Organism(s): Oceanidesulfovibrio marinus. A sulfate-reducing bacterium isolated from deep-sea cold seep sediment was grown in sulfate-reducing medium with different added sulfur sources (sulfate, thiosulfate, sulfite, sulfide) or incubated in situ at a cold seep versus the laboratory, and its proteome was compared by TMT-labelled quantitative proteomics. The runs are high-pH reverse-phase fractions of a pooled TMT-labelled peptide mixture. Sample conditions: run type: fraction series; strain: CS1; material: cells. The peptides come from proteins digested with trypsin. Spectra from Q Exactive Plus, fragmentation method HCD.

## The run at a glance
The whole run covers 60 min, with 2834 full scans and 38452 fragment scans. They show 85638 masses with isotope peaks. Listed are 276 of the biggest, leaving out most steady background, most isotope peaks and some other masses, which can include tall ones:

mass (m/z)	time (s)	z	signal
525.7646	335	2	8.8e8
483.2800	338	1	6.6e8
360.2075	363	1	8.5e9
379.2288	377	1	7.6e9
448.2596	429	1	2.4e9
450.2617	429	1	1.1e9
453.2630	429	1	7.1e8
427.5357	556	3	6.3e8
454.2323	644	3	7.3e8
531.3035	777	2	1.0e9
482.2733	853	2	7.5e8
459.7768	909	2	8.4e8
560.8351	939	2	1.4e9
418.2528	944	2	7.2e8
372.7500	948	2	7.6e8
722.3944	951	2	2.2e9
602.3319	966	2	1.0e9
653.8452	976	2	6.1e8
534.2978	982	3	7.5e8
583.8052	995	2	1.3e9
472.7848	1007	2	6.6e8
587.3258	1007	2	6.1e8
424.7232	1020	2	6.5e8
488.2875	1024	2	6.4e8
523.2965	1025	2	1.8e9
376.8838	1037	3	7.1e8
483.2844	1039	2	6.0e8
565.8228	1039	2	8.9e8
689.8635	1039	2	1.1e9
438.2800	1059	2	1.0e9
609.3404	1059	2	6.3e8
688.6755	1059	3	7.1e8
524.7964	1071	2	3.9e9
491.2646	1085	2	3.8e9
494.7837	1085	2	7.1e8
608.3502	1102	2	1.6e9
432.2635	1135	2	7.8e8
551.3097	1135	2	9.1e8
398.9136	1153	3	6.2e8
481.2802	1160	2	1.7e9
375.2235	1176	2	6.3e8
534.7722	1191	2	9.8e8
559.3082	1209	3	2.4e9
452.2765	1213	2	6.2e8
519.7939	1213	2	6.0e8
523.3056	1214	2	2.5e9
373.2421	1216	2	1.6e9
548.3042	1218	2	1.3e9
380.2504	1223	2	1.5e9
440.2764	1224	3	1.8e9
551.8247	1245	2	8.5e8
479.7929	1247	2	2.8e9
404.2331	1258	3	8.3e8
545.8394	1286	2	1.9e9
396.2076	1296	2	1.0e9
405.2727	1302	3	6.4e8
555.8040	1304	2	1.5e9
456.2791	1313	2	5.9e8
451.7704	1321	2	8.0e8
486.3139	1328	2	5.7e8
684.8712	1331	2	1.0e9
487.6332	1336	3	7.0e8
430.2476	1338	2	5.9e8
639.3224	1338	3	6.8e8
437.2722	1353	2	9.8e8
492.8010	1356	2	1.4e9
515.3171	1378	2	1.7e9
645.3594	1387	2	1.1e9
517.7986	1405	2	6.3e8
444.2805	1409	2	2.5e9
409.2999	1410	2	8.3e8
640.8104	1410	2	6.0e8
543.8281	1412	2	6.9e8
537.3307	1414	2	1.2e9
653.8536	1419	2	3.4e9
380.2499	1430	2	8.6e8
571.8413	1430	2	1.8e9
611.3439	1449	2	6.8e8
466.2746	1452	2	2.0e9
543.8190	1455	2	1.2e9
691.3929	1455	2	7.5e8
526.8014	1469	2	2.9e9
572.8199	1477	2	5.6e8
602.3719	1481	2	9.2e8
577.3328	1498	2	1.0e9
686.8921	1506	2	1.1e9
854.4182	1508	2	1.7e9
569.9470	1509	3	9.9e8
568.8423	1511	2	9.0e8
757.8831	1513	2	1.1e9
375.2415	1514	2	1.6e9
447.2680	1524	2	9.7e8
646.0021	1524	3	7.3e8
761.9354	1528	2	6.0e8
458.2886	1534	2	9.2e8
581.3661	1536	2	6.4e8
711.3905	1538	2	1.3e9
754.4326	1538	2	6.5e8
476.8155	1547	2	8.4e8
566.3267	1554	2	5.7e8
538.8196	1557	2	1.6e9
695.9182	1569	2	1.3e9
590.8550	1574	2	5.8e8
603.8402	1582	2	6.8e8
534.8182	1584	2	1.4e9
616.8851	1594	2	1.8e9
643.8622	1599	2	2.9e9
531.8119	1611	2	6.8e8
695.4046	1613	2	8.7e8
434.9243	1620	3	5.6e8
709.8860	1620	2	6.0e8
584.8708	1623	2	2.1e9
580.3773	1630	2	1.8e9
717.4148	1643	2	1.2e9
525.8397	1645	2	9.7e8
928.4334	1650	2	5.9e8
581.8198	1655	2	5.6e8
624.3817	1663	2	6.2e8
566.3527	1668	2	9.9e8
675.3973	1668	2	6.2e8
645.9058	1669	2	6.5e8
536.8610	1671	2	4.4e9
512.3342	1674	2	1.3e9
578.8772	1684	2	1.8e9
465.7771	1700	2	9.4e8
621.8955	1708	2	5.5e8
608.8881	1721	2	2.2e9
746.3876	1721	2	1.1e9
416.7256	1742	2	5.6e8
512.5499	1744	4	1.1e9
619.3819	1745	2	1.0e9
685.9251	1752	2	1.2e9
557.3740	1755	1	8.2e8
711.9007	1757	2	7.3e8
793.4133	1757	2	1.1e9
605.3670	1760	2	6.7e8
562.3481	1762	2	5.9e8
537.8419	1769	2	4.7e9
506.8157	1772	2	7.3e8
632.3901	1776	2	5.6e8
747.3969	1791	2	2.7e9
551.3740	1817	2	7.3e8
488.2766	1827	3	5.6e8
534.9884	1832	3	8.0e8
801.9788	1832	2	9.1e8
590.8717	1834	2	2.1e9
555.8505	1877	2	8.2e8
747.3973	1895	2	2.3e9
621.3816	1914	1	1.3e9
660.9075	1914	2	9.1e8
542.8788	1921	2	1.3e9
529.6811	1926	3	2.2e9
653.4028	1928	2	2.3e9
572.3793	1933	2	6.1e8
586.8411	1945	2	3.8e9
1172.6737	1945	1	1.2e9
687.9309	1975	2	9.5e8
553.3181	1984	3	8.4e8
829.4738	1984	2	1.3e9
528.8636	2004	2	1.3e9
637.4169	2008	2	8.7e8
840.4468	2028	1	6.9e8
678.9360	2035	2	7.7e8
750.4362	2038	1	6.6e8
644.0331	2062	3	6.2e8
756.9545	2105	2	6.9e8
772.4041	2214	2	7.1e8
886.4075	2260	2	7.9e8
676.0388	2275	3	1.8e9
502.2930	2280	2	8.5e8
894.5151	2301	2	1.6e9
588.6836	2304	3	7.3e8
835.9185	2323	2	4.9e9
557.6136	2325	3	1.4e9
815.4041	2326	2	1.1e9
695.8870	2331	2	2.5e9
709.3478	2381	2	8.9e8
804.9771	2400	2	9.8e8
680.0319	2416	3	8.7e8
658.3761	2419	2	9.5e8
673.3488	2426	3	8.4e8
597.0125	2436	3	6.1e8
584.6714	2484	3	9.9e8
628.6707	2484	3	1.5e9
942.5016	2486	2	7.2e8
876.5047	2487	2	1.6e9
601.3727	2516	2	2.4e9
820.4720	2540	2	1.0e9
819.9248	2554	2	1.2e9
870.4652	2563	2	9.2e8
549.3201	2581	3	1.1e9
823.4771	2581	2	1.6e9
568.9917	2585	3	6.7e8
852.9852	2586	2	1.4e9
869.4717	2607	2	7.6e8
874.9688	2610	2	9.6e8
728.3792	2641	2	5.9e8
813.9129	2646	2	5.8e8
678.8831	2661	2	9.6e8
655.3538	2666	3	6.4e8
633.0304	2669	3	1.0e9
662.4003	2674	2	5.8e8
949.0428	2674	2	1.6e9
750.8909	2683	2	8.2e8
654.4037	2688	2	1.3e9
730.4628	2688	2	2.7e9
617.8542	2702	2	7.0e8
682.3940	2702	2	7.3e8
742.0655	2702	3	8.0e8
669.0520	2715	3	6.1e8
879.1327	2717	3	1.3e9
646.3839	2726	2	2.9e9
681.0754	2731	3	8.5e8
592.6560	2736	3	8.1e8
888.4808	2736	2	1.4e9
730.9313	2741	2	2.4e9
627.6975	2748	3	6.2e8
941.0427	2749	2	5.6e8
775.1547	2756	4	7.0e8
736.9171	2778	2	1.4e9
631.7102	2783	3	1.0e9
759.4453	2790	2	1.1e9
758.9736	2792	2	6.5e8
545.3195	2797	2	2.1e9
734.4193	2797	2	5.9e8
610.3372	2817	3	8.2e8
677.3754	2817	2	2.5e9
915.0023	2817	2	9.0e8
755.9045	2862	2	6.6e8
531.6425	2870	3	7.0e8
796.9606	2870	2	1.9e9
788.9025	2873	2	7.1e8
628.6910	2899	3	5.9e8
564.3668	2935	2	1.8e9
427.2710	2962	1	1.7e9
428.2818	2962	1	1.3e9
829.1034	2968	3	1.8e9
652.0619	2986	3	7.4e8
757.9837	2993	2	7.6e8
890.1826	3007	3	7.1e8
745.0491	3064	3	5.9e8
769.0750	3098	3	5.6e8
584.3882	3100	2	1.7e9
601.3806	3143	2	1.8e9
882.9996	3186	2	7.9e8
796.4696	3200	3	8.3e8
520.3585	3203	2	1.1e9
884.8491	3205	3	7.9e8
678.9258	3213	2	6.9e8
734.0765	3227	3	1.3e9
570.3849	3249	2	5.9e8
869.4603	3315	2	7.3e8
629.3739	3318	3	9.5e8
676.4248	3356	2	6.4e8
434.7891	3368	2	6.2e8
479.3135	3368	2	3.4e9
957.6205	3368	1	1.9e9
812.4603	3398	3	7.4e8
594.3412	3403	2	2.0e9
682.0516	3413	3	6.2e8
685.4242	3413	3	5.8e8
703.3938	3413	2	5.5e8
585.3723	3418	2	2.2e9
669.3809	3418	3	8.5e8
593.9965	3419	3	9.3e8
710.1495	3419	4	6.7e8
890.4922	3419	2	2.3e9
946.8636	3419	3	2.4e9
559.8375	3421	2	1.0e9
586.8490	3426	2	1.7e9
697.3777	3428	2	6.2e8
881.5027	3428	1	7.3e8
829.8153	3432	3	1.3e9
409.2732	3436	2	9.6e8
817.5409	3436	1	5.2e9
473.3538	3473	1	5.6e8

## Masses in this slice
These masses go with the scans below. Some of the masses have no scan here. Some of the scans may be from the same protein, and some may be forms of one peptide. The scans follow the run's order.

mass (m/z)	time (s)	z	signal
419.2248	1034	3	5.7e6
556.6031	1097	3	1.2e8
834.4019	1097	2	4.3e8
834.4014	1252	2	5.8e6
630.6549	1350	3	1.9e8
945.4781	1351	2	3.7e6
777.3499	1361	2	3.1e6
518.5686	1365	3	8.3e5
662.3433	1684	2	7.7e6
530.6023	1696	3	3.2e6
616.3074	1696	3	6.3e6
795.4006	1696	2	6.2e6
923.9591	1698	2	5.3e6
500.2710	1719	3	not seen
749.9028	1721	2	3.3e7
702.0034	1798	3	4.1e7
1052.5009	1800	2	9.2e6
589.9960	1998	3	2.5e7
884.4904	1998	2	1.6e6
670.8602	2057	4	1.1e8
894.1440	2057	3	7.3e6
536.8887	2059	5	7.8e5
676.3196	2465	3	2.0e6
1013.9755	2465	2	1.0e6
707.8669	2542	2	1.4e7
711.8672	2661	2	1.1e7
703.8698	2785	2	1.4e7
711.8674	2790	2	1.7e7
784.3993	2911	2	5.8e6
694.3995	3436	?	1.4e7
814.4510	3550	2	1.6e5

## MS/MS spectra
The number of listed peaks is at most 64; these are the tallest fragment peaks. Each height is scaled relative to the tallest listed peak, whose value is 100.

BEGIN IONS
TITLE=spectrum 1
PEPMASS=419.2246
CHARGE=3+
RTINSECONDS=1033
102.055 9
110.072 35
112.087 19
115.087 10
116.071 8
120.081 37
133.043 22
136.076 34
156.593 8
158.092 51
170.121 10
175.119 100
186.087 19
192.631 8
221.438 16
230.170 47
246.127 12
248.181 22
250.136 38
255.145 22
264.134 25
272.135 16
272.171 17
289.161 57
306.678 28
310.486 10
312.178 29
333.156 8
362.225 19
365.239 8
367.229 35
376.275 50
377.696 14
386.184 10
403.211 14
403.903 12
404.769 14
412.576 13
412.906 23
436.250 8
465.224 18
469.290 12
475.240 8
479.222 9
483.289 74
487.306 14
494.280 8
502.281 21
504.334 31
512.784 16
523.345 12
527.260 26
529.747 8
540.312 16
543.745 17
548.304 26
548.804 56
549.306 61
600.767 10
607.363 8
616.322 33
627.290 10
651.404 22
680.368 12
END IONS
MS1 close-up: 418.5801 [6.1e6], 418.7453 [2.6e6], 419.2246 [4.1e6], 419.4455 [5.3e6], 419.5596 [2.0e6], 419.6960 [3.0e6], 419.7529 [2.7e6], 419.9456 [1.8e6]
Best hit: [+229.1629]-HC[+57.0215]INVMPR (confident)
Peak labels: {"immonium H": 110.072, "immonium R-NH3": 112.087, "immonium C(cam)": 133.043, "y1-NH3": 158.092, "y1": 175.119, "tag ion": 230.170, "y2-NH3": 255.145, "b2^2": 264.134, "y2": 272.171, "b1": 367.229, "b4^2": 377.696, "y3-NH3": 386.184, "y3": 403.211, "y4": 502.281, "b2": 527.260, "y5": 616.322}

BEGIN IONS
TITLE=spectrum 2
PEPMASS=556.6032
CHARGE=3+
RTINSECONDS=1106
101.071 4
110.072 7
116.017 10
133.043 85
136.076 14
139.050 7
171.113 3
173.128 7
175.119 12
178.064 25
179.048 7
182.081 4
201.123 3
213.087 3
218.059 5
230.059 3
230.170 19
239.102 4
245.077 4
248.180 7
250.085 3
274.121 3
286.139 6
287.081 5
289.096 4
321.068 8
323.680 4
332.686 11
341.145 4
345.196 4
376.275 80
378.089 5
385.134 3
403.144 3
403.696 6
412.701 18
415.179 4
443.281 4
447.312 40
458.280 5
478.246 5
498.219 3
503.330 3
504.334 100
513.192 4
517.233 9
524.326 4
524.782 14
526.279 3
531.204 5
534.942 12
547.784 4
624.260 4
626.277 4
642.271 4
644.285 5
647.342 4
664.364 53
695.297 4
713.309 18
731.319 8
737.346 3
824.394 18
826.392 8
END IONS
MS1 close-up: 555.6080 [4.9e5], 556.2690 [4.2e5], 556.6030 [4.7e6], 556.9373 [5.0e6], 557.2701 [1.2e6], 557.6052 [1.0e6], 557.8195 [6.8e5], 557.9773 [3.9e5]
Best hit: IGDETGASIC[+57.0215]C[+57.0215]GAK[+229.1629] (confident)
Peak labels: {"immonium C(cam)": 133.043, "b2": 171.113, "int. SI-CO": 173.128, "int. SI": 201.123, "int. C[+57.0215]G": 218.059, "tag ion": 230.170, "int. DE": 245.077, "int. IC[+57.0215]": 274.121, "b3": 286.139, "int. C[+57.0215]GA": 289.096, "int. C[+57.0215]C[+57.0215]": 321.068, "y4^2": 332.686, "y1": 376.275, "int. C[+57.0215]C[+57.0215]G": 378.089, "int. GDET": 403.144, "y5^2": 412.701, "b4": 415.179, "y2": 447.312, "b5-H2O": 498.219, "y3": 504.334, "b7-H2O": 626.277, "b7": 644.285, "y4-NH3": 647.342, "y4": 664.364, "b8-H2O": 713.309, "b8": 731.319, "y5": 824.394, "b9-H2O": 826.392}

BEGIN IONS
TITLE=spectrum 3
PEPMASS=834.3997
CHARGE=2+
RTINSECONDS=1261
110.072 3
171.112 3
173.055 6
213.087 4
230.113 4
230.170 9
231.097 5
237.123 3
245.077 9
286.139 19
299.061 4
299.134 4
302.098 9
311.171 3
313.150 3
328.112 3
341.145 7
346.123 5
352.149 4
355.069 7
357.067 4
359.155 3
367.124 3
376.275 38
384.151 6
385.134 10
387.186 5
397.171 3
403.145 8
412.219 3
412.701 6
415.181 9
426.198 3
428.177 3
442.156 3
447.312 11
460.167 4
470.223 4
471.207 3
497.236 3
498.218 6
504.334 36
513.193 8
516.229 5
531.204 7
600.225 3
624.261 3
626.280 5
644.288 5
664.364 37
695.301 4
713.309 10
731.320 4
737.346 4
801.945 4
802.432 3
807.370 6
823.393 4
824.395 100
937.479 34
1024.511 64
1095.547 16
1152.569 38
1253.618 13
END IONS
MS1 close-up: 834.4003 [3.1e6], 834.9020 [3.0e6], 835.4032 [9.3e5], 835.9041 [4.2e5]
Same neutral mass as scan 2, in a different charge state, but 3 min later. The peaks in common include scan 2's b4, b7, b8, y1, y2, y3, y4 and y5.
Best hit: IGDETGASIC[+57.0215]C[+57.0215]GAK[+229.1629] (confident)
Peak labels: {"b2": 171.112, "int. GD": 173.055, "int. ET-H2O": 213.087, "int. TGA": 230.113, "tag ion": 230.170, "int. ET": 231.097, "int. DE": 245.077, "b3": 286.139, "int. GDE": 302.098, "int. DET-H2O": 328.112, "int. DET": 346.123, "int. ETGA": 359.155, "y1": 376.275, "a4": 387.186, "b4-H2O": 397.171, "int. GDET": 403.145, "b4": 415.181, "y2": 447.312, "b5-H2O": 498.218, "y3": 504.334, "b5": 516.229, "b7-H2O": 626.280, "b7": 644.288, "y4": 664.364, "b8-H2O": 713.309, "b8": 731.320, "y5-NH3": 807.370, "y5": 824.395, "y6": 937.479, "y7": 1024.511, "y8": 1095.547, "y9": 1152.569, "y10": 1253.618}

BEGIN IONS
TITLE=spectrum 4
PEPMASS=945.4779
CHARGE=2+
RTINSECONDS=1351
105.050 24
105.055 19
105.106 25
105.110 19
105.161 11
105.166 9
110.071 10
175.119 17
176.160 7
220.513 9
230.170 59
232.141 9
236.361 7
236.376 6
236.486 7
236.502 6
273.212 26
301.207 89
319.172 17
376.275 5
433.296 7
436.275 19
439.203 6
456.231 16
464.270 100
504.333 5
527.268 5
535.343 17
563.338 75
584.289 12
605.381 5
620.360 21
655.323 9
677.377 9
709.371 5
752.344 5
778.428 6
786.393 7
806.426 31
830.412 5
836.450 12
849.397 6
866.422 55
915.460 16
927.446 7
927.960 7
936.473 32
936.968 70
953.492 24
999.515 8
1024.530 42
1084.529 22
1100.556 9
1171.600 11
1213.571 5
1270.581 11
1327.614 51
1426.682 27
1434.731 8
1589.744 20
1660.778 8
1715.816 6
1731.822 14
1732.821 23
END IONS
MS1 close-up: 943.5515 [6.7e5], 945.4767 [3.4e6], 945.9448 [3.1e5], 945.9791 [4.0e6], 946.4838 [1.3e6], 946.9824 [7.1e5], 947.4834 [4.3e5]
Best hit: [+229.1629]-AYVGGEFAPNAGAHSGR (confident)
Peak labels: {"immonium H": 110.071, "y1": 175.119, "tag ion": 230.170, "y2": 232.141, "a1": 273.212, "b1": 301.207, "y3": 319.172, "a2": 436.275, "y4-NH3": 439.203, "y4": 456.231, "b2": 464.270, "y5": 527.268, "a3": 535.343, "b3": 563.338, "y6": 584.289, "b4": 620.360, "y7": 655.323, "b5": 677.377, "y8-NH3": 752.344, "a6": 778.428, "b14^2": 786.393, "b6": 806.426, "y9-NH3": 849.397, "y9": 866.422, "parent-H2O^2": 936.473, "parent-NH3^2": 936.968, "b7": 953.492, "b8": 1024.530, "y11": 1084.529, "y12": 1213.571, "y13": 1270.581, "y14": 1327.614, "y15": 1426.682, "b13": 1434.731, "y16": 1589.744}

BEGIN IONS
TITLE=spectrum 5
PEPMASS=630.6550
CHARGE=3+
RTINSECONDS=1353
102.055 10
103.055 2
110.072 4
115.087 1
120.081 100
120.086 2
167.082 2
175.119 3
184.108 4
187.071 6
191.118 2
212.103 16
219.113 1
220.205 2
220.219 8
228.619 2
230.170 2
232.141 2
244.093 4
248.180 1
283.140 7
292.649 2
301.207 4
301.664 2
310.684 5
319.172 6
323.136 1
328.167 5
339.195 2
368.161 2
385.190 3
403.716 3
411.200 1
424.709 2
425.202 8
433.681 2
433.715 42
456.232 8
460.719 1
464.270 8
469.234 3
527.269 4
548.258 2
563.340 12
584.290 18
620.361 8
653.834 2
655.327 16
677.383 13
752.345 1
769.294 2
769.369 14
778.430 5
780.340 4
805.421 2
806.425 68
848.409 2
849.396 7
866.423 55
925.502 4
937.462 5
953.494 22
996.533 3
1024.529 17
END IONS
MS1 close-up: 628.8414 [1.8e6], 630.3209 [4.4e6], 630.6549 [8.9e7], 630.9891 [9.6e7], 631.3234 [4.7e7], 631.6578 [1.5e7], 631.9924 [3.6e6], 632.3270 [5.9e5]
Same neutral mass as scan 4, at another charge and at about the same time. Shared peaks include that scan's y1, y2, y3, y4, y5, y6, y7 and y9.
Best hit: [+229.1629]-AYVGGEFAPNAGAHSGR (confident)
Peak labels: {"immonium E": 102.055, "immonium H": 110.072, "immonium F": 120.081, "y1": 175.119, "int. PN-CO": 184.108, "int. GE": 187.071, "int. FA-CO": 191.118, "int. PN": 212.103, "int. FA": 219.113, "y4^2": 228.619, "tag ion": 230.170, "y2": 232.141, "int. GGE": 244.093, "int. APN": 283.140, "y6^2": 292.649, "b1": 301.207, "y3": 319.172, "y7^2": 328.167, "y8^2": 385.190, "int. PNAGA": 411.200, "y9-H2O^2": 424.709, "y9-NH3^2": 425.202, "y9^2": 433.715, "y4": 456.232, "y10-NH3^2": 460.719, "b2": 464.270, "y10^2": 469.234, "y5": 527.269, "int. PNAGAH": 548.258, "b3": 563.340, "y6": 584.290, "b4": 620.361, "y7": 655.327, "b5": 677.383, "y8-NH3": 752.345, "y8": 769.369, "a6": 778.430, "b6": 806.425, "y9-H2O": 848.409, "y9-NH3": 849.396, "y9": 866.423, "a7": 925.502, "y10": 937.462, "b7": 953.494, "a8": 996.533, "b8": 1024.529}

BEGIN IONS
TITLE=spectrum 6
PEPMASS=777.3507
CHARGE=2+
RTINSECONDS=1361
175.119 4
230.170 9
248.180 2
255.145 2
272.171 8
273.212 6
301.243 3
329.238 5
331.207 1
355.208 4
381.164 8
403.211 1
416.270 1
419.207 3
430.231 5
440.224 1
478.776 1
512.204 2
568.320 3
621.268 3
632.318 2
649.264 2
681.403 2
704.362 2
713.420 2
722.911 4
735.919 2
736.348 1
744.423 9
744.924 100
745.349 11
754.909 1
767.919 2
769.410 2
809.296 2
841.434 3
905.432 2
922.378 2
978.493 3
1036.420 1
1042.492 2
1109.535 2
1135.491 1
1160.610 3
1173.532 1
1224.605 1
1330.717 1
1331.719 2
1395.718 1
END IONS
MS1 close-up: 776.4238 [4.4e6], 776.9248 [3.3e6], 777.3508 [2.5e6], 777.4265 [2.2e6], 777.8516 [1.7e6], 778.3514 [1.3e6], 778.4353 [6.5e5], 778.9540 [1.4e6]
Best hit: [+229.1629]-C[+47.9847]MHC[+57.0215]INVM[+15.9949]PR (fairly confident)
Peak labels: {"y1": 175.119, "tag ion": 230.170, "y2-NH3": 255.145, "y2": 272.171, "y3-CH4SO": 355.208, "b1": 381.164, "y3": 419.207, "b2": 512.204, "y5-CH4SO": 568.320, "a3": 621.268, "y5": 632.318, "b3": 649.264, "y6-CH4SO": 681.403, "parent-CH4SO^2": 745.349, "b4": 809.296, "y7-CH4SO": 841.434, "y7": 905.432, "b5": 922.378, "y8-CH4SO": 978.493, "b6": 1036.420, "y8": 1042.492, "y9-CH4SO": 1109.535, "b7": 1135.491, "y9": 1173.532}

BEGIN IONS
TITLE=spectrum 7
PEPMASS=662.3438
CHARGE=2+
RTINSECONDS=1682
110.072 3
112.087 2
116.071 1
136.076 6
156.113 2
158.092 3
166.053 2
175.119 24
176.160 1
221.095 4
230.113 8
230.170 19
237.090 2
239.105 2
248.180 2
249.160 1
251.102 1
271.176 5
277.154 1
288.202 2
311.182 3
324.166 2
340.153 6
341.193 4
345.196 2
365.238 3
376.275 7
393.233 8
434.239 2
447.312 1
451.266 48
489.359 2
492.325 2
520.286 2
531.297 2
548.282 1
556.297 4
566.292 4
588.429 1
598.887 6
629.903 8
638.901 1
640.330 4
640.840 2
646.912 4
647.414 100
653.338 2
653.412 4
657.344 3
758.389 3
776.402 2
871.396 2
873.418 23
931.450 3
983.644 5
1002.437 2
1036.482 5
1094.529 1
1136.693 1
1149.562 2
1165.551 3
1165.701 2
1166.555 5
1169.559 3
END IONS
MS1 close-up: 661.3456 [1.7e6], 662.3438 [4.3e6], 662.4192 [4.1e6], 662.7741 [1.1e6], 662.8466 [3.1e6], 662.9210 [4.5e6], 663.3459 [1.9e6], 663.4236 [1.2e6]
Best hit: [+229.1629]-YYTTDYLR (confident)
Peak labels: {"immonium R-NH3": 112.087, "immonium Y": 136.076, "y1-NH3": 158.092, "y1": 175.119, "tag ion": 230.170, "y2-NH3": 271.176, "y2": 288.202, "a1": 365.238, "b1": 393.233, "y3-NH3": 434.239, "y3": 451.266, "y4-H2O": 548.282, "b2": 556.297, "y4": 566.292, "parent-H2O^2": 653.338, "b3": 657.344, "b4": 758.389, "b5": 873.418, "y7": 931.450, "b6": 1036.482, "b7": 1149.562}

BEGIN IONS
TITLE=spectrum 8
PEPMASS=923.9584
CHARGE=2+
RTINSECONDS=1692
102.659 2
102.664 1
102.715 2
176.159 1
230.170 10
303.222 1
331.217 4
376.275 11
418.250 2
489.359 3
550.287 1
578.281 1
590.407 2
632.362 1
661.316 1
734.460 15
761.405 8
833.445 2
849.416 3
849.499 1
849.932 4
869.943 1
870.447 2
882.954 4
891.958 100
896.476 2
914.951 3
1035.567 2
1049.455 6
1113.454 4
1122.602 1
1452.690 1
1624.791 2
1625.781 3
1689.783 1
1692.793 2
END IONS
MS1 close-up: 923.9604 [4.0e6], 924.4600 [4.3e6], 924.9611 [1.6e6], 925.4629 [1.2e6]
Best hit: [+229.1629]-TSC[+57.0215]M[+15.9949]SWDGSTLK[+229.1629] (confident)
Peak labels: {"tag ion": 230.170, "a1": 303.222, "b1": 331.217, "y1": 376.275, "b2": 418.250, "y2": 489.359, "a3": 550.287, "b3": 578.281, "y3": 590.407, "b4-CH4SO": 661.316, "y5": 734.460, "parent-CH4SO^2": 891.958, "parent-H2O^2": 914.951, "y7": 1035.567, "b7-CH4SO": 1049.455, "b7": 1113.454, "y8": 1122.602, "y11-CH4SO": 1452.690}

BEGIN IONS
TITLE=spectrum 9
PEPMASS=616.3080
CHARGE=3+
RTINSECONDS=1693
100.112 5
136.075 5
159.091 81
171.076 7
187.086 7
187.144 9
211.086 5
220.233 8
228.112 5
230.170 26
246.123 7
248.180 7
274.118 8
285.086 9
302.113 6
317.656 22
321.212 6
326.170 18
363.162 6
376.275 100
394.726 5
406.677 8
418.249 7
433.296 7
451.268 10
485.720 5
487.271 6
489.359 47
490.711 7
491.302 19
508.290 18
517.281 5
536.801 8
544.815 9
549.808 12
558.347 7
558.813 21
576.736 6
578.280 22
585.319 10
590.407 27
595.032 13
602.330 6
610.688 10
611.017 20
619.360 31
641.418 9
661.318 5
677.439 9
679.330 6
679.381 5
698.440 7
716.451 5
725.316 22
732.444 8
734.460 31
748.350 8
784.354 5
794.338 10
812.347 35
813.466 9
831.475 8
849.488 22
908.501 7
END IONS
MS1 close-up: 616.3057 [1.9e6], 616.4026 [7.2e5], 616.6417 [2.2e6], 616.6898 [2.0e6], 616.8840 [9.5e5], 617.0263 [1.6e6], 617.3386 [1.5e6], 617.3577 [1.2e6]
Same neutral mass as scan 8, at another charge and at about the same time. The peaks in common include scan 8's b2, b3, y1, y2, y3 and y5.
Best hit: [+229.1629]-TSC[+57.0215]M[+15.9949]SWDGSTLK[+229.1629] (confident)
Peak labels: {"immonium W": 159.091, "tag ion": 230.170, "int. SW-CO": 246.123, "int. SW": 274.118, "int. WD": 302.113, "y1": 376.275, "b2": 418.249, "y2": 489.359, "b3": 578.280, "y3": 590.407, "b4-CH4SO": 661.318, "y4": 677.439, "y5-H2O": 716.451, "b4": 725.316, "y5": 734.460, "b5-CH4SO": 748.350, "a5": 784.354, "b5-H2O": 794.338, "b5": 812.347, "y6-H2O": 831.475, "y6": 849.488}

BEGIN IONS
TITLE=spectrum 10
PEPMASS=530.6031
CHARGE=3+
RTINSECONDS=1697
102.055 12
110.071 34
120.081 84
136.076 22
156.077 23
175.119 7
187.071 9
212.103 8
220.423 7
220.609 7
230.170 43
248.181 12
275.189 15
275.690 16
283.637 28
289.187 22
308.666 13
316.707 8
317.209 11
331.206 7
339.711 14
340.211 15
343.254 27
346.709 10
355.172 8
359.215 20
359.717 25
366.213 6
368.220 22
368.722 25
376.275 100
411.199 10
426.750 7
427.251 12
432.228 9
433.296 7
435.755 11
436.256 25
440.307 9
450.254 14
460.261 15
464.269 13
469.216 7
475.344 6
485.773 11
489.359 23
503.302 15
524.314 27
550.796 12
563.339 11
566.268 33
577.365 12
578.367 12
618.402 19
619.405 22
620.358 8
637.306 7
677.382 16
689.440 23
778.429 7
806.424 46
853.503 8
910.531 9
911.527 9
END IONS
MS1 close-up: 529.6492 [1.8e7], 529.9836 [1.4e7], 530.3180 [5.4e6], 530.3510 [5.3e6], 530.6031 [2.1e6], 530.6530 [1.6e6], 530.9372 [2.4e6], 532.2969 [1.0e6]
Against scan 4, this peptide measures about 300.15 Da lighter. Recurring here: that scan's b2, b3, b4, b5 and b6. Shifted by that mass: scan 4's y4 to 156.077 (y1 here), y7 to 355.172 (y4 here), y9 to 566.268 (y6 here).
Best hit: [+229.1629]-AYVGGEFAPNAGAH (confident)
Peak labels: {"immonium E": 102.055, "immonium H": 110.071, "immonium F": 120.081, "immonium Y": 136.076, "y1": 156.077, "tag ion": 230.170, "y6^2": 283.637, "y4": 355.172, "int. PNAGA": 411.199, "b2": 464.269, "y5": 469.216, "b3": 563.339, "y6": 566.268, "b4": 620.358, "y7": 637.306, "b5": 677.382, "a6": 778.429, "b6": 806.424}

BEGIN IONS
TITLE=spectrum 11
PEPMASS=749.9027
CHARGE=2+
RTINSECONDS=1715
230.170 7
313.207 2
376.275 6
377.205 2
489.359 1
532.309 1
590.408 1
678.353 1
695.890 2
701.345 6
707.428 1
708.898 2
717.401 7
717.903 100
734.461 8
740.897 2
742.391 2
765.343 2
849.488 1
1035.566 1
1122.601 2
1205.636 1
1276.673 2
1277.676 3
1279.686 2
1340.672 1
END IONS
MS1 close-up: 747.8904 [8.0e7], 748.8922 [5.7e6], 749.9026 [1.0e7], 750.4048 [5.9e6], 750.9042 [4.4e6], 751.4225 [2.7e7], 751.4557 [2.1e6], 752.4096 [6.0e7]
Against scan 9, the neutral mass is about 348.11 Da lighter. Recurring here: that scan's y1, y2, y3, y5 and y6. Shifted by that mass: that scan's b4 to 377.205 (b1 here).
Best hit: [+229.1629]-M[+15.9949]SWDGSTLK[+229.1629] (confident)
Peak labels: {"tag ion": 230.170, "y1": 376.275, "b1": 377.205, "y2": 489.359, "y3": 590.408, "b4-CH4SO": 701.345, "parent-CH4SO^2": 717.903, "y5": 734.461, "parent-H2O^2": 740.897, "b4": 765.343, "y6": 849.488, "y7": 1035.566, "y8": 1122.601}

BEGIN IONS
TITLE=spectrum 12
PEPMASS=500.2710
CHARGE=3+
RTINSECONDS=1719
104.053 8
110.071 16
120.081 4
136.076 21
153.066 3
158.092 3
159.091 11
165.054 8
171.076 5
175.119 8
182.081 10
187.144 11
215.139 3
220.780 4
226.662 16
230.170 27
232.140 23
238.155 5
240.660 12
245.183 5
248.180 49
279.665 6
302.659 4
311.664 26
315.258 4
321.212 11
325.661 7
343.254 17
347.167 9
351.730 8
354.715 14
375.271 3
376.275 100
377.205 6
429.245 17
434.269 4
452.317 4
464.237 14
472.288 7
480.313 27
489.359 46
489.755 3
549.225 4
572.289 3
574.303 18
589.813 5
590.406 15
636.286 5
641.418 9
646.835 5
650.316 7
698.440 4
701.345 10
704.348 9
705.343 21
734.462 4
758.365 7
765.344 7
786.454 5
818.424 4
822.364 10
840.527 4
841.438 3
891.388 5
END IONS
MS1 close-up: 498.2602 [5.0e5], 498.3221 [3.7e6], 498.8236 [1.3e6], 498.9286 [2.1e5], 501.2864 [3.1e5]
Same neutral mass as scan 11, in a different charge state and at about the same time. Shared peaks include scan 11's b1, b4, y1, y2, y3 and y5.
Best hit: [+229.1629]-M[+15.9949]SWDGSTLK[+229.1629] (confident)
Peak labels: {"immonium M": 104.053, "immonium W": 159.091, "tag ion": 230.170, "y2^2": 245.183, "y1": 376.275, "b1": 377.205, "b2": 464.237, "y2": 489.359, "y3": 590.406, "b3": 650.316, "b4-CH4SO": 701.345, "y5": 734.462, "b5-CH4SO": 758.365, "b4": 765.344, "b5": 822.364, "b6-H2O": 891.388}

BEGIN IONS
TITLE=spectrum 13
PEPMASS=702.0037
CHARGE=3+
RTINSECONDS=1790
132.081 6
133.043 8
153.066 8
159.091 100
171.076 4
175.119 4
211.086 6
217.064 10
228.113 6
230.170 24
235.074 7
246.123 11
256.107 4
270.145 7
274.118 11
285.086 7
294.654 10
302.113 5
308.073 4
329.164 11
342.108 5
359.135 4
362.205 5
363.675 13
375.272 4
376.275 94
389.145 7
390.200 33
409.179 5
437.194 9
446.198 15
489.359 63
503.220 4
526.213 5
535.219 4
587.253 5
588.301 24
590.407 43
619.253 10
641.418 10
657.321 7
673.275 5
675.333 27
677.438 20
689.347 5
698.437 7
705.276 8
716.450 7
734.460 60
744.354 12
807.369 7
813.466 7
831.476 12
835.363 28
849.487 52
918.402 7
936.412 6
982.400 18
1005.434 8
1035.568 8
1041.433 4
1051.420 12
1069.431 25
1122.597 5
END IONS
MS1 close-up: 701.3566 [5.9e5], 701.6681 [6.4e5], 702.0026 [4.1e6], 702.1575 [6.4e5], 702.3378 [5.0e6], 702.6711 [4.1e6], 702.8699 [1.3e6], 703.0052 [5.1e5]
Relative to scan 8, the neutral mass is about 257.09 Da heavier. Recurring here: scan 8's y1, y2, y3, y5, y7 and y8. Shifted by that mass: that scan's b1 to 588.301 (b3 here), b2 to 675.333 (b4 here), b3 to 835.363 (b5 here).
Best hit: [+229.1629]-C[+57.0215]PTSC[+57.0215]M[+15.9949]SWDGSTLK[+229.1629] (confident)
Peak labels: {"immonium C(cam)": 133.043, "immonium W": 159.091, "int. M[+15.9949]S-H2O": 217.064, "tag ion": 230.170, "int. M[+15.9949]S": 235.074, "int. SW-CO": 246.123, "int. SW-H2O": 256.107, "int. SW": 274.118, "int. WD": 302.113, "int. C[+57.0215]M[+15.9949]": 308.073, "int. WDG": 359.135, "a1": 362.205, "y1": 376.275, "int. SWD": 389.145, "b1": 390.200, "y2": 489.359, "b3": 588.301, "y3": 590.407, "b4-H2O": 657.321, "b4": 675.333, "y4": 677.438, "y5-H2O": 716.450, "y5": 734.460, "a5": 807.369, "y6-H2O": 831.476, "b5": 835.363, "y6": 849.487, "b6-CH4SO": 918.402, "b6": 982.400, "b7-CH4SO": 1005.434, "y7": 1035.568, "a7": 1041.433, "b7-H2O": 1051.420, "b7": 1069.431, "y8": 1122.597}

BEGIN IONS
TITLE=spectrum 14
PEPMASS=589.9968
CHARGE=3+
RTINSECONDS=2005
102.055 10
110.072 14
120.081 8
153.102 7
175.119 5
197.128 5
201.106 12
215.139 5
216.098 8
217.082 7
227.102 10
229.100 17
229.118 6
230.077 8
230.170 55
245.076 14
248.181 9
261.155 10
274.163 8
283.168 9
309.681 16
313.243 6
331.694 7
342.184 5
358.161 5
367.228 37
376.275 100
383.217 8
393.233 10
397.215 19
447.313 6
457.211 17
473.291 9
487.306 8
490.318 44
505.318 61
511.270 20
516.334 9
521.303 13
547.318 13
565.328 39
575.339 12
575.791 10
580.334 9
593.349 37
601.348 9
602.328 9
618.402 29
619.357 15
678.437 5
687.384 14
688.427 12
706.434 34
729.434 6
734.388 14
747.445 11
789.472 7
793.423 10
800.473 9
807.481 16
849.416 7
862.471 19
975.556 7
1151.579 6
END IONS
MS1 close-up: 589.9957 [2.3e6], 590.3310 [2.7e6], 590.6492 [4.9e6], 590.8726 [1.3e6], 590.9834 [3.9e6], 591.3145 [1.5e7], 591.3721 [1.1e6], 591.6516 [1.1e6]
Best hit: [+229.1629]-HPTPMLDELEK[+229.1629] (confident)
Peak labels: {"immonium E": 102.055, "immonium H": 110.072, "int. PM-CO": 201.106, "int. DE-CO": 217.082, "int. PM": 229.100, "int. LD": 229.118, "tag ion": 230.170, "int. DE": 245.076, "b3-H2O^2": 274.163, "b3^2": 283.168, "b4^2": 331.694, "int. PML": 342.184, "int. LDE": 358.161, "b1": 367.228, "y1": 376.275, "b5^2": 397.215, "int. PMLD": 457.211, "y2-H2O": 487.306, "y2": 505.318, "b7^2": 511.270, "b3-H2O": 547.318, "b3": 565.328, "b8^2": 575.791, "y8^2": 602.328, "y3": 618.402, "y4-H2O": 729.434, "y4": 747.445, "b5": 793.423, "y5": 862.471, "y6": 975.556}

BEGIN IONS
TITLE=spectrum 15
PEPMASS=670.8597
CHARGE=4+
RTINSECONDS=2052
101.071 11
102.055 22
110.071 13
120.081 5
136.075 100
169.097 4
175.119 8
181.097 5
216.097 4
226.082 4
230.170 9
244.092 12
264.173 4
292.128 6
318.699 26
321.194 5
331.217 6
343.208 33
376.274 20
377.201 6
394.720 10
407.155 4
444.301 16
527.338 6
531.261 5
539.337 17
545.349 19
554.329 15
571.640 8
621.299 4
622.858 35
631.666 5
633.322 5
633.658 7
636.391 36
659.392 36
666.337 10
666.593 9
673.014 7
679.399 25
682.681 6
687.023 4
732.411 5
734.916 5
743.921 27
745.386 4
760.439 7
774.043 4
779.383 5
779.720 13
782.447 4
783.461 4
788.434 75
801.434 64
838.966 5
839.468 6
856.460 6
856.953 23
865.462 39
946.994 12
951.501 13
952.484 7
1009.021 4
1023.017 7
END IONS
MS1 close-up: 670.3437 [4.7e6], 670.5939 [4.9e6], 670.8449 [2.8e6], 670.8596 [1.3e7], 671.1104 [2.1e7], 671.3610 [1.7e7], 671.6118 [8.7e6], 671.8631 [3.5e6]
Best hit: [+229.1629]-TLTNEYQDELHRPAFPYK[+229.1629] (confident)
Peak labels: {"immonium Q": 101.071, "immonium E": 102.055, "immonium H": 110.071, "immonium F": 120.081, "immonium Y": 136.075, "int. PA": 169.097, "int. TN": 216.097, "int. NE-H2O": 226.082, "tag ion": 230.170, "int. NE": 244.092, "int. YQ": 292.128, "y3^2": 318.699, "b1": 331.217, "y1": 376.274, "int. NEY": 407.155, "b2": 444.301, "b3-H2O": 527.338, "y2": 539.337, "b3": 545.349, "y7^2": 554.329, "y8^2": 622.858, "y13^3": 631.666, "b14^3": 633.322, "b14^3+i": 633.658, "y3": 636.391, "b4": 659.392, "y9^2": 679.399, "y10-H2O^2": 734.916, "y10^2": 743.921, "a5": 760.439, "y4": 783.461, "b5": 788.434, "y11^2": 801.434, "y12-H2O^2": 856.460, "y12-NH3^2": 856.953, "y12^2": 865.462, "y13^2": 946.994, "b6": 951.501, "b15^2": 1023.017}

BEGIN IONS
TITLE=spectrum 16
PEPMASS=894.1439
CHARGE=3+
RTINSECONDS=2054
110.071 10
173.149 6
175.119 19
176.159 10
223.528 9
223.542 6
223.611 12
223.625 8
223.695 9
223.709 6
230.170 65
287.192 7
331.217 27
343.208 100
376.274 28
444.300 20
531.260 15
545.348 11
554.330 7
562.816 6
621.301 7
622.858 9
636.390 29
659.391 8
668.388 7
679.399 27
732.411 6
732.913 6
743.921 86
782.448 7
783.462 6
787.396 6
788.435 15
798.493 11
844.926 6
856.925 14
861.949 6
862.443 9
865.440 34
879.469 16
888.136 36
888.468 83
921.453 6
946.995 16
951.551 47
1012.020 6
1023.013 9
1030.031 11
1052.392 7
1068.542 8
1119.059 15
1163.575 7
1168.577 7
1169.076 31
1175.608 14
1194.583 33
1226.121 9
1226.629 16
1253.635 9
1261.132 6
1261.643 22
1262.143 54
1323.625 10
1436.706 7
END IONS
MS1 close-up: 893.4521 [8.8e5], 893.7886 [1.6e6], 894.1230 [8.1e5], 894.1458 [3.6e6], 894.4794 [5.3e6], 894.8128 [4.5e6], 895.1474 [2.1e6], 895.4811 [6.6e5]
The same neutral mass as scan 15, at another charge and at about the same time. Shared peaks include that scan's y1, y3, y4, y7^2, y8^2, y9^2, y10^2 and y13^2.
Best hit: [+229.1629]-TLTNEYQDELHRPAFPYK[+229.1629] (confident)
Peak labels: {"immonium H": 110.071, "tag ion": 230.170, "b1": 331.217, "y1": 376.274, "b2": 444.300, "b3": 545.348, "y7^2": 554.330, "y8^2": 622.858, "y3": 636.390, "b4": 659.391, "y9^2": 679.399, "y10^2": 743.921, "y4": 783.462, "b11^2": 787.396, "b5": 788.435, "b12-NH3^2": 856.925, "b12^2": 865.440, "parent-H2O^3": 888.136, "parent-NH3^3": 888.468, "y13^2": 946.995, "y6": 951.551, "b15^2": 1023.013, "y15^2": 1068.542, "y16^2": 1119.059, "y17^2": 1175.608, "b8": 1194.583, "b9": 1323.625, "b10": 1436.706}

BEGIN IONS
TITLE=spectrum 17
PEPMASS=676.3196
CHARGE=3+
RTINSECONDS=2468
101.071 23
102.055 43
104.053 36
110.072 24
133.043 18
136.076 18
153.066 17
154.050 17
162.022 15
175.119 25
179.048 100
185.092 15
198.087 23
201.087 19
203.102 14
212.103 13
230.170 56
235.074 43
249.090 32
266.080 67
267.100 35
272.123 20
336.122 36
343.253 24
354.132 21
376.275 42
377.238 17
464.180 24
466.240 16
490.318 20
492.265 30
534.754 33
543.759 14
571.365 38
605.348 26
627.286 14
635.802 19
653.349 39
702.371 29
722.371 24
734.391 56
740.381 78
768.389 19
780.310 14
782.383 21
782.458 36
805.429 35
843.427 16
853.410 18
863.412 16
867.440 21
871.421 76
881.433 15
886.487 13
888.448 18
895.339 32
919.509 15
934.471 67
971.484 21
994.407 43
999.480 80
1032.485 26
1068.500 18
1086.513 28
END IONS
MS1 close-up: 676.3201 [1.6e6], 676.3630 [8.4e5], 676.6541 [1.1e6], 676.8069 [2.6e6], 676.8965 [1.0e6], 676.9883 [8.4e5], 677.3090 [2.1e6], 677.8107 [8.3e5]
Best hit: [+229.1629]-FDIEAEVVDRC[+57.0215]PTSC[+57.0215] (confident)
Peak labels: {"immonium E": 102.055, "immonium C(cam)": 133.043, "y1": 179.048, "tag ion": 230.170, "y2": 266.080, "b1": 377.238, "y4": 464.180, "b2": 492.265, "b3": 605.348, "b10^2": 702.371, "b4": 734.391, "y6": 780.310, "b11^2": 782.383, "b5": 805.429, "b13^2": 881.433, "y7": 895.339, "b6": 934.471, "y8": 994.407}

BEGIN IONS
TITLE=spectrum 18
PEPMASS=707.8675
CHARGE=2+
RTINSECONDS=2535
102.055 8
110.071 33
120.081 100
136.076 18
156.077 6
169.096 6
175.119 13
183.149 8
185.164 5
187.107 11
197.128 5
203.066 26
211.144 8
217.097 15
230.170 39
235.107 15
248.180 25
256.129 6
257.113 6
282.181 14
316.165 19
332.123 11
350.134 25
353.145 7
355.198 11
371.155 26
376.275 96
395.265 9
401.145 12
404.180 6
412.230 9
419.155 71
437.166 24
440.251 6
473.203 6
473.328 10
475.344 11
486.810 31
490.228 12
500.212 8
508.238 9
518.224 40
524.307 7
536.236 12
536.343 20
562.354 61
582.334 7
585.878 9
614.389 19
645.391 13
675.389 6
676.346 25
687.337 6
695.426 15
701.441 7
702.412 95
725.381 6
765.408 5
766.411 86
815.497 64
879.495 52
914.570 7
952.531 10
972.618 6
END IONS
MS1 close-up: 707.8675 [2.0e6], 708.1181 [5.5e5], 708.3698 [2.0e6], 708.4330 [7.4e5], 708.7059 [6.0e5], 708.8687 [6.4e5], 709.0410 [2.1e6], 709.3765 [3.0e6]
Best hit: SDFSVIGM[+15.9949]WK[+229.1629] (confident)
Peak labels: {"immonium F": 120.081, "int. SV-H2O": 169.096, "int. SV": 187.107, "b2": 203.066, "int. FS-H2O": 217.097, "tag ion": 230.170, "int. FS": 235.107, "b3-H2O": 332.123, "b3": 350.134, "y1": 376.275, "b4-H2O": 419.155, "b4": 437.166, "y5^2": 440.251, "a5": 508.238, "b5-H2O": 518.224, "b5": 536.236, "y2": 562.354, "y3-CH4SO": 645.391, "y4-CH4SO": 702.412, "y4": 766.411, "y5-CH4SO": 815.497, "y5": 879.495, "y6-CH4SO": 914.570}

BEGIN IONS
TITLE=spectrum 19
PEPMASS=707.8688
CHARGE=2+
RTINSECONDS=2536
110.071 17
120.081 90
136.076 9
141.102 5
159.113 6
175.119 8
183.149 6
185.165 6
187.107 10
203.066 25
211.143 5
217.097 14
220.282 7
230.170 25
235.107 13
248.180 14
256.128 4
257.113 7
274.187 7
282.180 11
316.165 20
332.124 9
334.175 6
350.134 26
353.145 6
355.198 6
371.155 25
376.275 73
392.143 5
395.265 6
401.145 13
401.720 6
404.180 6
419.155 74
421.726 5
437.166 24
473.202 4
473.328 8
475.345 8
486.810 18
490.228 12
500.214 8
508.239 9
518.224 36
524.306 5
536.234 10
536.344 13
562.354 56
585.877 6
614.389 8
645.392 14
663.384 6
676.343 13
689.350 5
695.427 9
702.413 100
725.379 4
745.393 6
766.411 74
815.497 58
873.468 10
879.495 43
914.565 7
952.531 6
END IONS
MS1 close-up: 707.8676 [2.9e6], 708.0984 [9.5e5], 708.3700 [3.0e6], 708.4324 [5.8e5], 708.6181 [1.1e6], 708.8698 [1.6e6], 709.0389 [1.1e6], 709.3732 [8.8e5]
Same precursor as scan 18 and at about the same time. Recurring here: scan 18's b2, b3, b4, b5, y1, y2, y4 and y5.
Best hit: SDFSVIGM[+15.9949]WK[+229.1629] (confident)
Peak labels: {"immonium F": 120.081, "int. SV-CO": 159.113, "int. SV": 187.107, "b2": 203.066, "int. FS-H2O": 217.097, "tag ion": 230.170, "int. FS": 235.107, "int. FSV-H2O": 316.165, "b3-H2O": 332.124, "int. FSV": 334.175, "b3": 350.134, "y1": 376.275, "b4-H2O": 419.155, "b4": 437.166, "a5": 508.239, "b5-H2O": 518.224, "b5": 536.234, "y2": 562.354, "y3-CH4SO": 645.392, "y4-CH4SO": 702.413, "y4": 766.411, "y5-CH4SO": 815.497, "y5": 879.495, "y6-CH4SO": 914.565}

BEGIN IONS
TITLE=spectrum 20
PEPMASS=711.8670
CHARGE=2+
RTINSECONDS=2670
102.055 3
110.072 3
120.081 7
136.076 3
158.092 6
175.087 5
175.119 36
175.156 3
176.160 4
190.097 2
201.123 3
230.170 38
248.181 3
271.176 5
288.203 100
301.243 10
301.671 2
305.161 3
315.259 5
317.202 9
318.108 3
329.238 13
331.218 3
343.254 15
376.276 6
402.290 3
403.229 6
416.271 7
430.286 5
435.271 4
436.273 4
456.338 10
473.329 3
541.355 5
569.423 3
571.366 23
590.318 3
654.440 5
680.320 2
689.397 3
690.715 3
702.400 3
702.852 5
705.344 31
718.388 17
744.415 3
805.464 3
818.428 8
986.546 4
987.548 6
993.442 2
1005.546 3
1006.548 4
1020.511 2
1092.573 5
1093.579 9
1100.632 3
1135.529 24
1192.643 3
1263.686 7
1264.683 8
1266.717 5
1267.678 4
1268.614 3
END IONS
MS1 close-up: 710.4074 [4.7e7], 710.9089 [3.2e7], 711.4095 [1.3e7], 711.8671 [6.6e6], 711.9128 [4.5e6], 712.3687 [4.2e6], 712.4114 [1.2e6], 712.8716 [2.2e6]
Best hit: [+229.1629]-SIC[+57.0215]DLW[+15.9949]DLR (fairly confident)
Peak labels: {"y1-NH3": 158.092, "y1": 175.119, "tag ion": 230.170, "y2-NH3": 271.176, "y2": 288.203, "b1": 317.202, "int. W[+15.9949]D": 318.108, "a2": 402.290, "y3": 403.229, "b2": 430.286, "b3": 590.318, "b4": 705.344, "y5": 718.388, "b5": 818.428, "y7": 993.442, "b6": 1020.511, "b7": 1135.529}

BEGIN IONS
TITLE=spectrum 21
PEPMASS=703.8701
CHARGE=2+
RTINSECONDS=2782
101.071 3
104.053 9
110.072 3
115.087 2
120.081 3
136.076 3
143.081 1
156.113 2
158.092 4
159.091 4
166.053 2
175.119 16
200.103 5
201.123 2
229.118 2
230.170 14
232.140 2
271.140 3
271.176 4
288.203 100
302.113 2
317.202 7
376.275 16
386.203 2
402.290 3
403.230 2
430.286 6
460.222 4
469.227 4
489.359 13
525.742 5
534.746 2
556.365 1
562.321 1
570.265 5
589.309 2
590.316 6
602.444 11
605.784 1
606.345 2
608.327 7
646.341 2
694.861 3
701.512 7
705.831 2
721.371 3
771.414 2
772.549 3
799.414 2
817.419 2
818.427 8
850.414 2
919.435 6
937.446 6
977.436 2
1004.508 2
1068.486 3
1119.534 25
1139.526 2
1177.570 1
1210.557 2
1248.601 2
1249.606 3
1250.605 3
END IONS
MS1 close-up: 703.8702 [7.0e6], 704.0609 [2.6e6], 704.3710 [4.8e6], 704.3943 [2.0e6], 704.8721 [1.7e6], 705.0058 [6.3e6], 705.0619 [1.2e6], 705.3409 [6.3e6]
Compared with scan 20, this peptide measures about 15.99 Da lighter. Recurring here: scan 20's b1, b2, b3, b5, y1, y2 and y3. Moved by the same mass: scan 20's b6 to 1004.508, b7 to 1119.534.
Best hit: [+229.1629]-SIC[+57.0215]DLWDLR (confident)
Peak labels: {"y1-NH3": 158.092, "immonium W": 159.091, "y1": 175.119, "int. DL-CO": 201.123, "int. DL": 229.118, "tag ion": 230.170, "y2-NH3": 271.176, "y2": 288.203, "int. WD": 302.113, "b1": 317.202, "y3-NH3": 386.203, "a2": 402.290, "y3": 403.230, "b2": 430.286, "a3": 562.321, "y4": 589.309, "b3": 590.316, "parent-H2O^2": 694.861, "y6-H2O": 799.414, "y6": 817.419, "b5": 818.427, "b6": 1004.508, "b7": 1119.534}
Another precursor seems to contribute: [+229.1629]-GATFDESMAAQAVIIK[+229.1629] (3+, m/z 704.06): y1 376.275, y2 489.359, y3 602.444, b4 606.345, y4 701.512, b5 721.371, y5 772.549, b6 850.414, b7 937.446, b8 1068.486, b9 1139.526, b10 1210.557

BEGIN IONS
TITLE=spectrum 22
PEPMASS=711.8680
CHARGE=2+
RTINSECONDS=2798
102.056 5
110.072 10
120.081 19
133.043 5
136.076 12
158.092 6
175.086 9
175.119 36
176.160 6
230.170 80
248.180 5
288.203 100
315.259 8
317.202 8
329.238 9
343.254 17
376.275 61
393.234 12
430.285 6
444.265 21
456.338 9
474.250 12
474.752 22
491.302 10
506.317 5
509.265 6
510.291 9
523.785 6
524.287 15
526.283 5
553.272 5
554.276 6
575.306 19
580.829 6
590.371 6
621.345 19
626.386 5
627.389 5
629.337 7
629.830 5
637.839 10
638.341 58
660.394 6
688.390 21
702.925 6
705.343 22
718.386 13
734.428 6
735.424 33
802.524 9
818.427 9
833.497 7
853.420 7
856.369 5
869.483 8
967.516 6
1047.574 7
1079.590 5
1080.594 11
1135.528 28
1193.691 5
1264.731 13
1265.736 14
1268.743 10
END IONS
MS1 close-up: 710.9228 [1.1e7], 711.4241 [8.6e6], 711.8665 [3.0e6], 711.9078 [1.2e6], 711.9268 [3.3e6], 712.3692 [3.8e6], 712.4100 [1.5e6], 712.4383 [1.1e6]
Same precursor as scan 20, but 2 min later. Recurring here: scan 20's b1, b2, b4, b5, b7, y1, y2 and y5.
Best hit: [+229.1629]-SIC[+57.0215]DLW[+15.9949]DLR (leaning)
Peak labels: {"immonium C(cam)": 133.043, "y1-NH3": 158.092, "y1": 175.119, "tag ion": 230.170, "y2": 288.203, "b1": 317.202, "b2": 430.285, "b4": 705.343, "y5": 718.386, "b5": 818.427, "b7": 1135.528}

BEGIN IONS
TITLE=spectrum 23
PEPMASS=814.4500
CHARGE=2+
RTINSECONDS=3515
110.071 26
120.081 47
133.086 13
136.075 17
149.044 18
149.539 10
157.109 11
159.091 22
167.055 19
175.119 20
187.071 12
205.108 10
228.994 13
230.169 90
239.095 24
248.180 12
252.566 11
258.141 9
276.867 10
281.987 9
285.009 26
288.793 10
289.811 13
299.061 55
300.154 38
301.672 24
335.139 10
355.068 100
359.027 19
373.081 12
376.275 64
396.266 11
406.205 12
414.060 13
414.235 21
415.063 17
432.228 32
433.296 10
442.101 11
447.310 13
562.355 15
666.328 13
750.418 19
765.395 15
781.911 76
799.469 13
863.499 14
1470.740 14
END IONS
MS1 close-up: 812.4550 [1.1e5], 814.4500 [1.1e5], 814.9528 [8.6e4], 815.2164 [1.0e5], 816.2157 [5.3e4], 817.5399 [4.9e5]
Best hit: [+229.1629]-SDFSVIGMWK[+229.1629] (confident)
Peak labels: {"immonium F": 120.081, "immonium W": 159.091, "tag ion": 230.169, "y1": 376.275, "b2": 432.228, "y2": 562.355, "b4": 666.328, "y4": 750.418, "b5": 765.395, "y5": 863.499}

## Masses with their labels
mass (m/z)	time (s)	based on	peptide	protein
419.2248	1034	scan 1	[+229.1629]-HC[+57.0215]INVMPR	dsrA
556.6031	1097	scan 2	IGDETGASIC[+57.0215]C[+57.0215]GAK[+229.1629]	dsrA
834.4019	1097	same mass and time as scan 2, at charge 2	IGDETGASIC[+57.0215]C[+57.0215]GAK[+229.1629]	dsrA
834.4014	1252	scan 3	IGDETGASIC[+57.0215]C[+57.0215]GAK[+229.1629]	dsrA
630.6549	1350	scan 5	[+229.1629]-AYVGGEFAPNAGAHSGR	dsrA
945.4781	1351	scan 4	[+229.1629]-AYVGGEFAPNAGAHSGR	dsrA
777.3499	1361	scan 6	[+229.1629]-C[+47.9847]MHC[+57.0215]INVM[+15.9949]PR	dsrA
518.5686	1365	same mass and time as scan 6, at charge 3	[+229.1629]-C[+47.9847]MHC[+57.0215]INVM[+15.9949]PR	dsrA
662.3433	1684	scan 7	[+229.1629]-YYTTDYLR	dsrA
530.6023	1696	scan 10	[+229.1629]-AYVGGEFAPNAGAH	dsrA
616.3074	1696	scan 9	[+229.1629]-TSC[+57.0215]M[+15.9949]SWDGSTLK[+229.1629]	dsrA
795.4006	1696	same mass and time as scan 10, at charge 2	[+229.1629]-AYVGGEFAPNAGAH	dsrA
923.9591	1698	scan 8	[+229.1629]-TSC[+57.0215]M[+15.9949]SWDGSTLK[+229.1629]	dsrA
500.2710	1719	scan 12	[+229.1629]-M[+15.9949]SWDGSTLK[+229.1629]	dsrA
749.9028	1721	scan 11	[+229.1629]-M[+15.9949]SWDGSTLK[+229.1629]	dsrA
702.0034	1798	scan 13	[+229.1629]-C[+57.0215]PTSC[+57.0215]M[+15.9949]SWDGSTLK[+229.1629]	dsrA
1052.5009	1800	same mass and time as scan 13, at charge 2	[+229.1629]-C[+57.0215]PTSC[+57.0215]M[+15.9949]SWDGSTLK[+229.1629]	dsrA
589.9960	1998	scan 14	[+229.1629]-HPTPMLDELEK[+229.1629]	dsrA
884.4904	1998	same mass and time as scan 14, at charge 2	[+229.1629]-HPTPMLDELEK[+229.1629]	dsrA
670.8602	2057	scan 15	[+229.1629]-TLTNEYQDELHRPAFPYK[+229.1629]	dsrA
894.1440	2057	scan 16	[+229.1629]-TLTNEYQDELHRPAFPYK[+229.1629]	dsrA
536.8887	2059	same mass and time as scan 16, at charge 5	[+229.1629]-TLTNEYQDELHRPAFPYK[+229.1629]	dsrA
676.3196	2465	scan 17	[+229.1629]-FDIEAEVVDRC[+57.0215]PTSC[+57.0215]	dsrA
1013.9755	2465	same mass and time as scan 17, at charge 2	[+229.1629]-FDIEAEVVDRC[+57.0215]PTSC[+57.0215]	dsrA
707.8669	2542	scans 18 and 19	SDFSVIGM[+15.9949]WK[+229.1629]	dsrA
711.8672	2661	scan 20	[+229.1629]-SIC[+57.0215]DLW[+15.9949]DLR	dsrA
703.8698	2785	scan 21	[+229.1629]-SIC[+57.0215]DLWDLR	dsrA
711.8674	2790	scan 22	[+229.1629]-SIC[+57.0215]DLW[+15.9949]DLR (uncertain)	dsrA, if the peptide is right
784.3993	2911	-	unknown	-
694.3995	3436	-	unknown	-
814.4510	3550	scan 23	[+229.1629]-SDFSVIGMWK[+229.1629]	dsrA

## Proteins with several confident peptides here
- Scans 1, 2, 3, 4, 5, 6, 7, 8, 9, 10, 11, 12, 13, 14, 15, 16, 17, 18, 19, 20, 21 and 23: 14 peptides of Dissimilatory-type sulfite reductase subunit alpha (dsrA, A0A6P1ZMT0). These scans cover residues 4-14, 109-125, 196-213, 232-241, 253-269, 274-297, 306-315 and 319-332 of its 437 residues. Scan 22 may belong here too.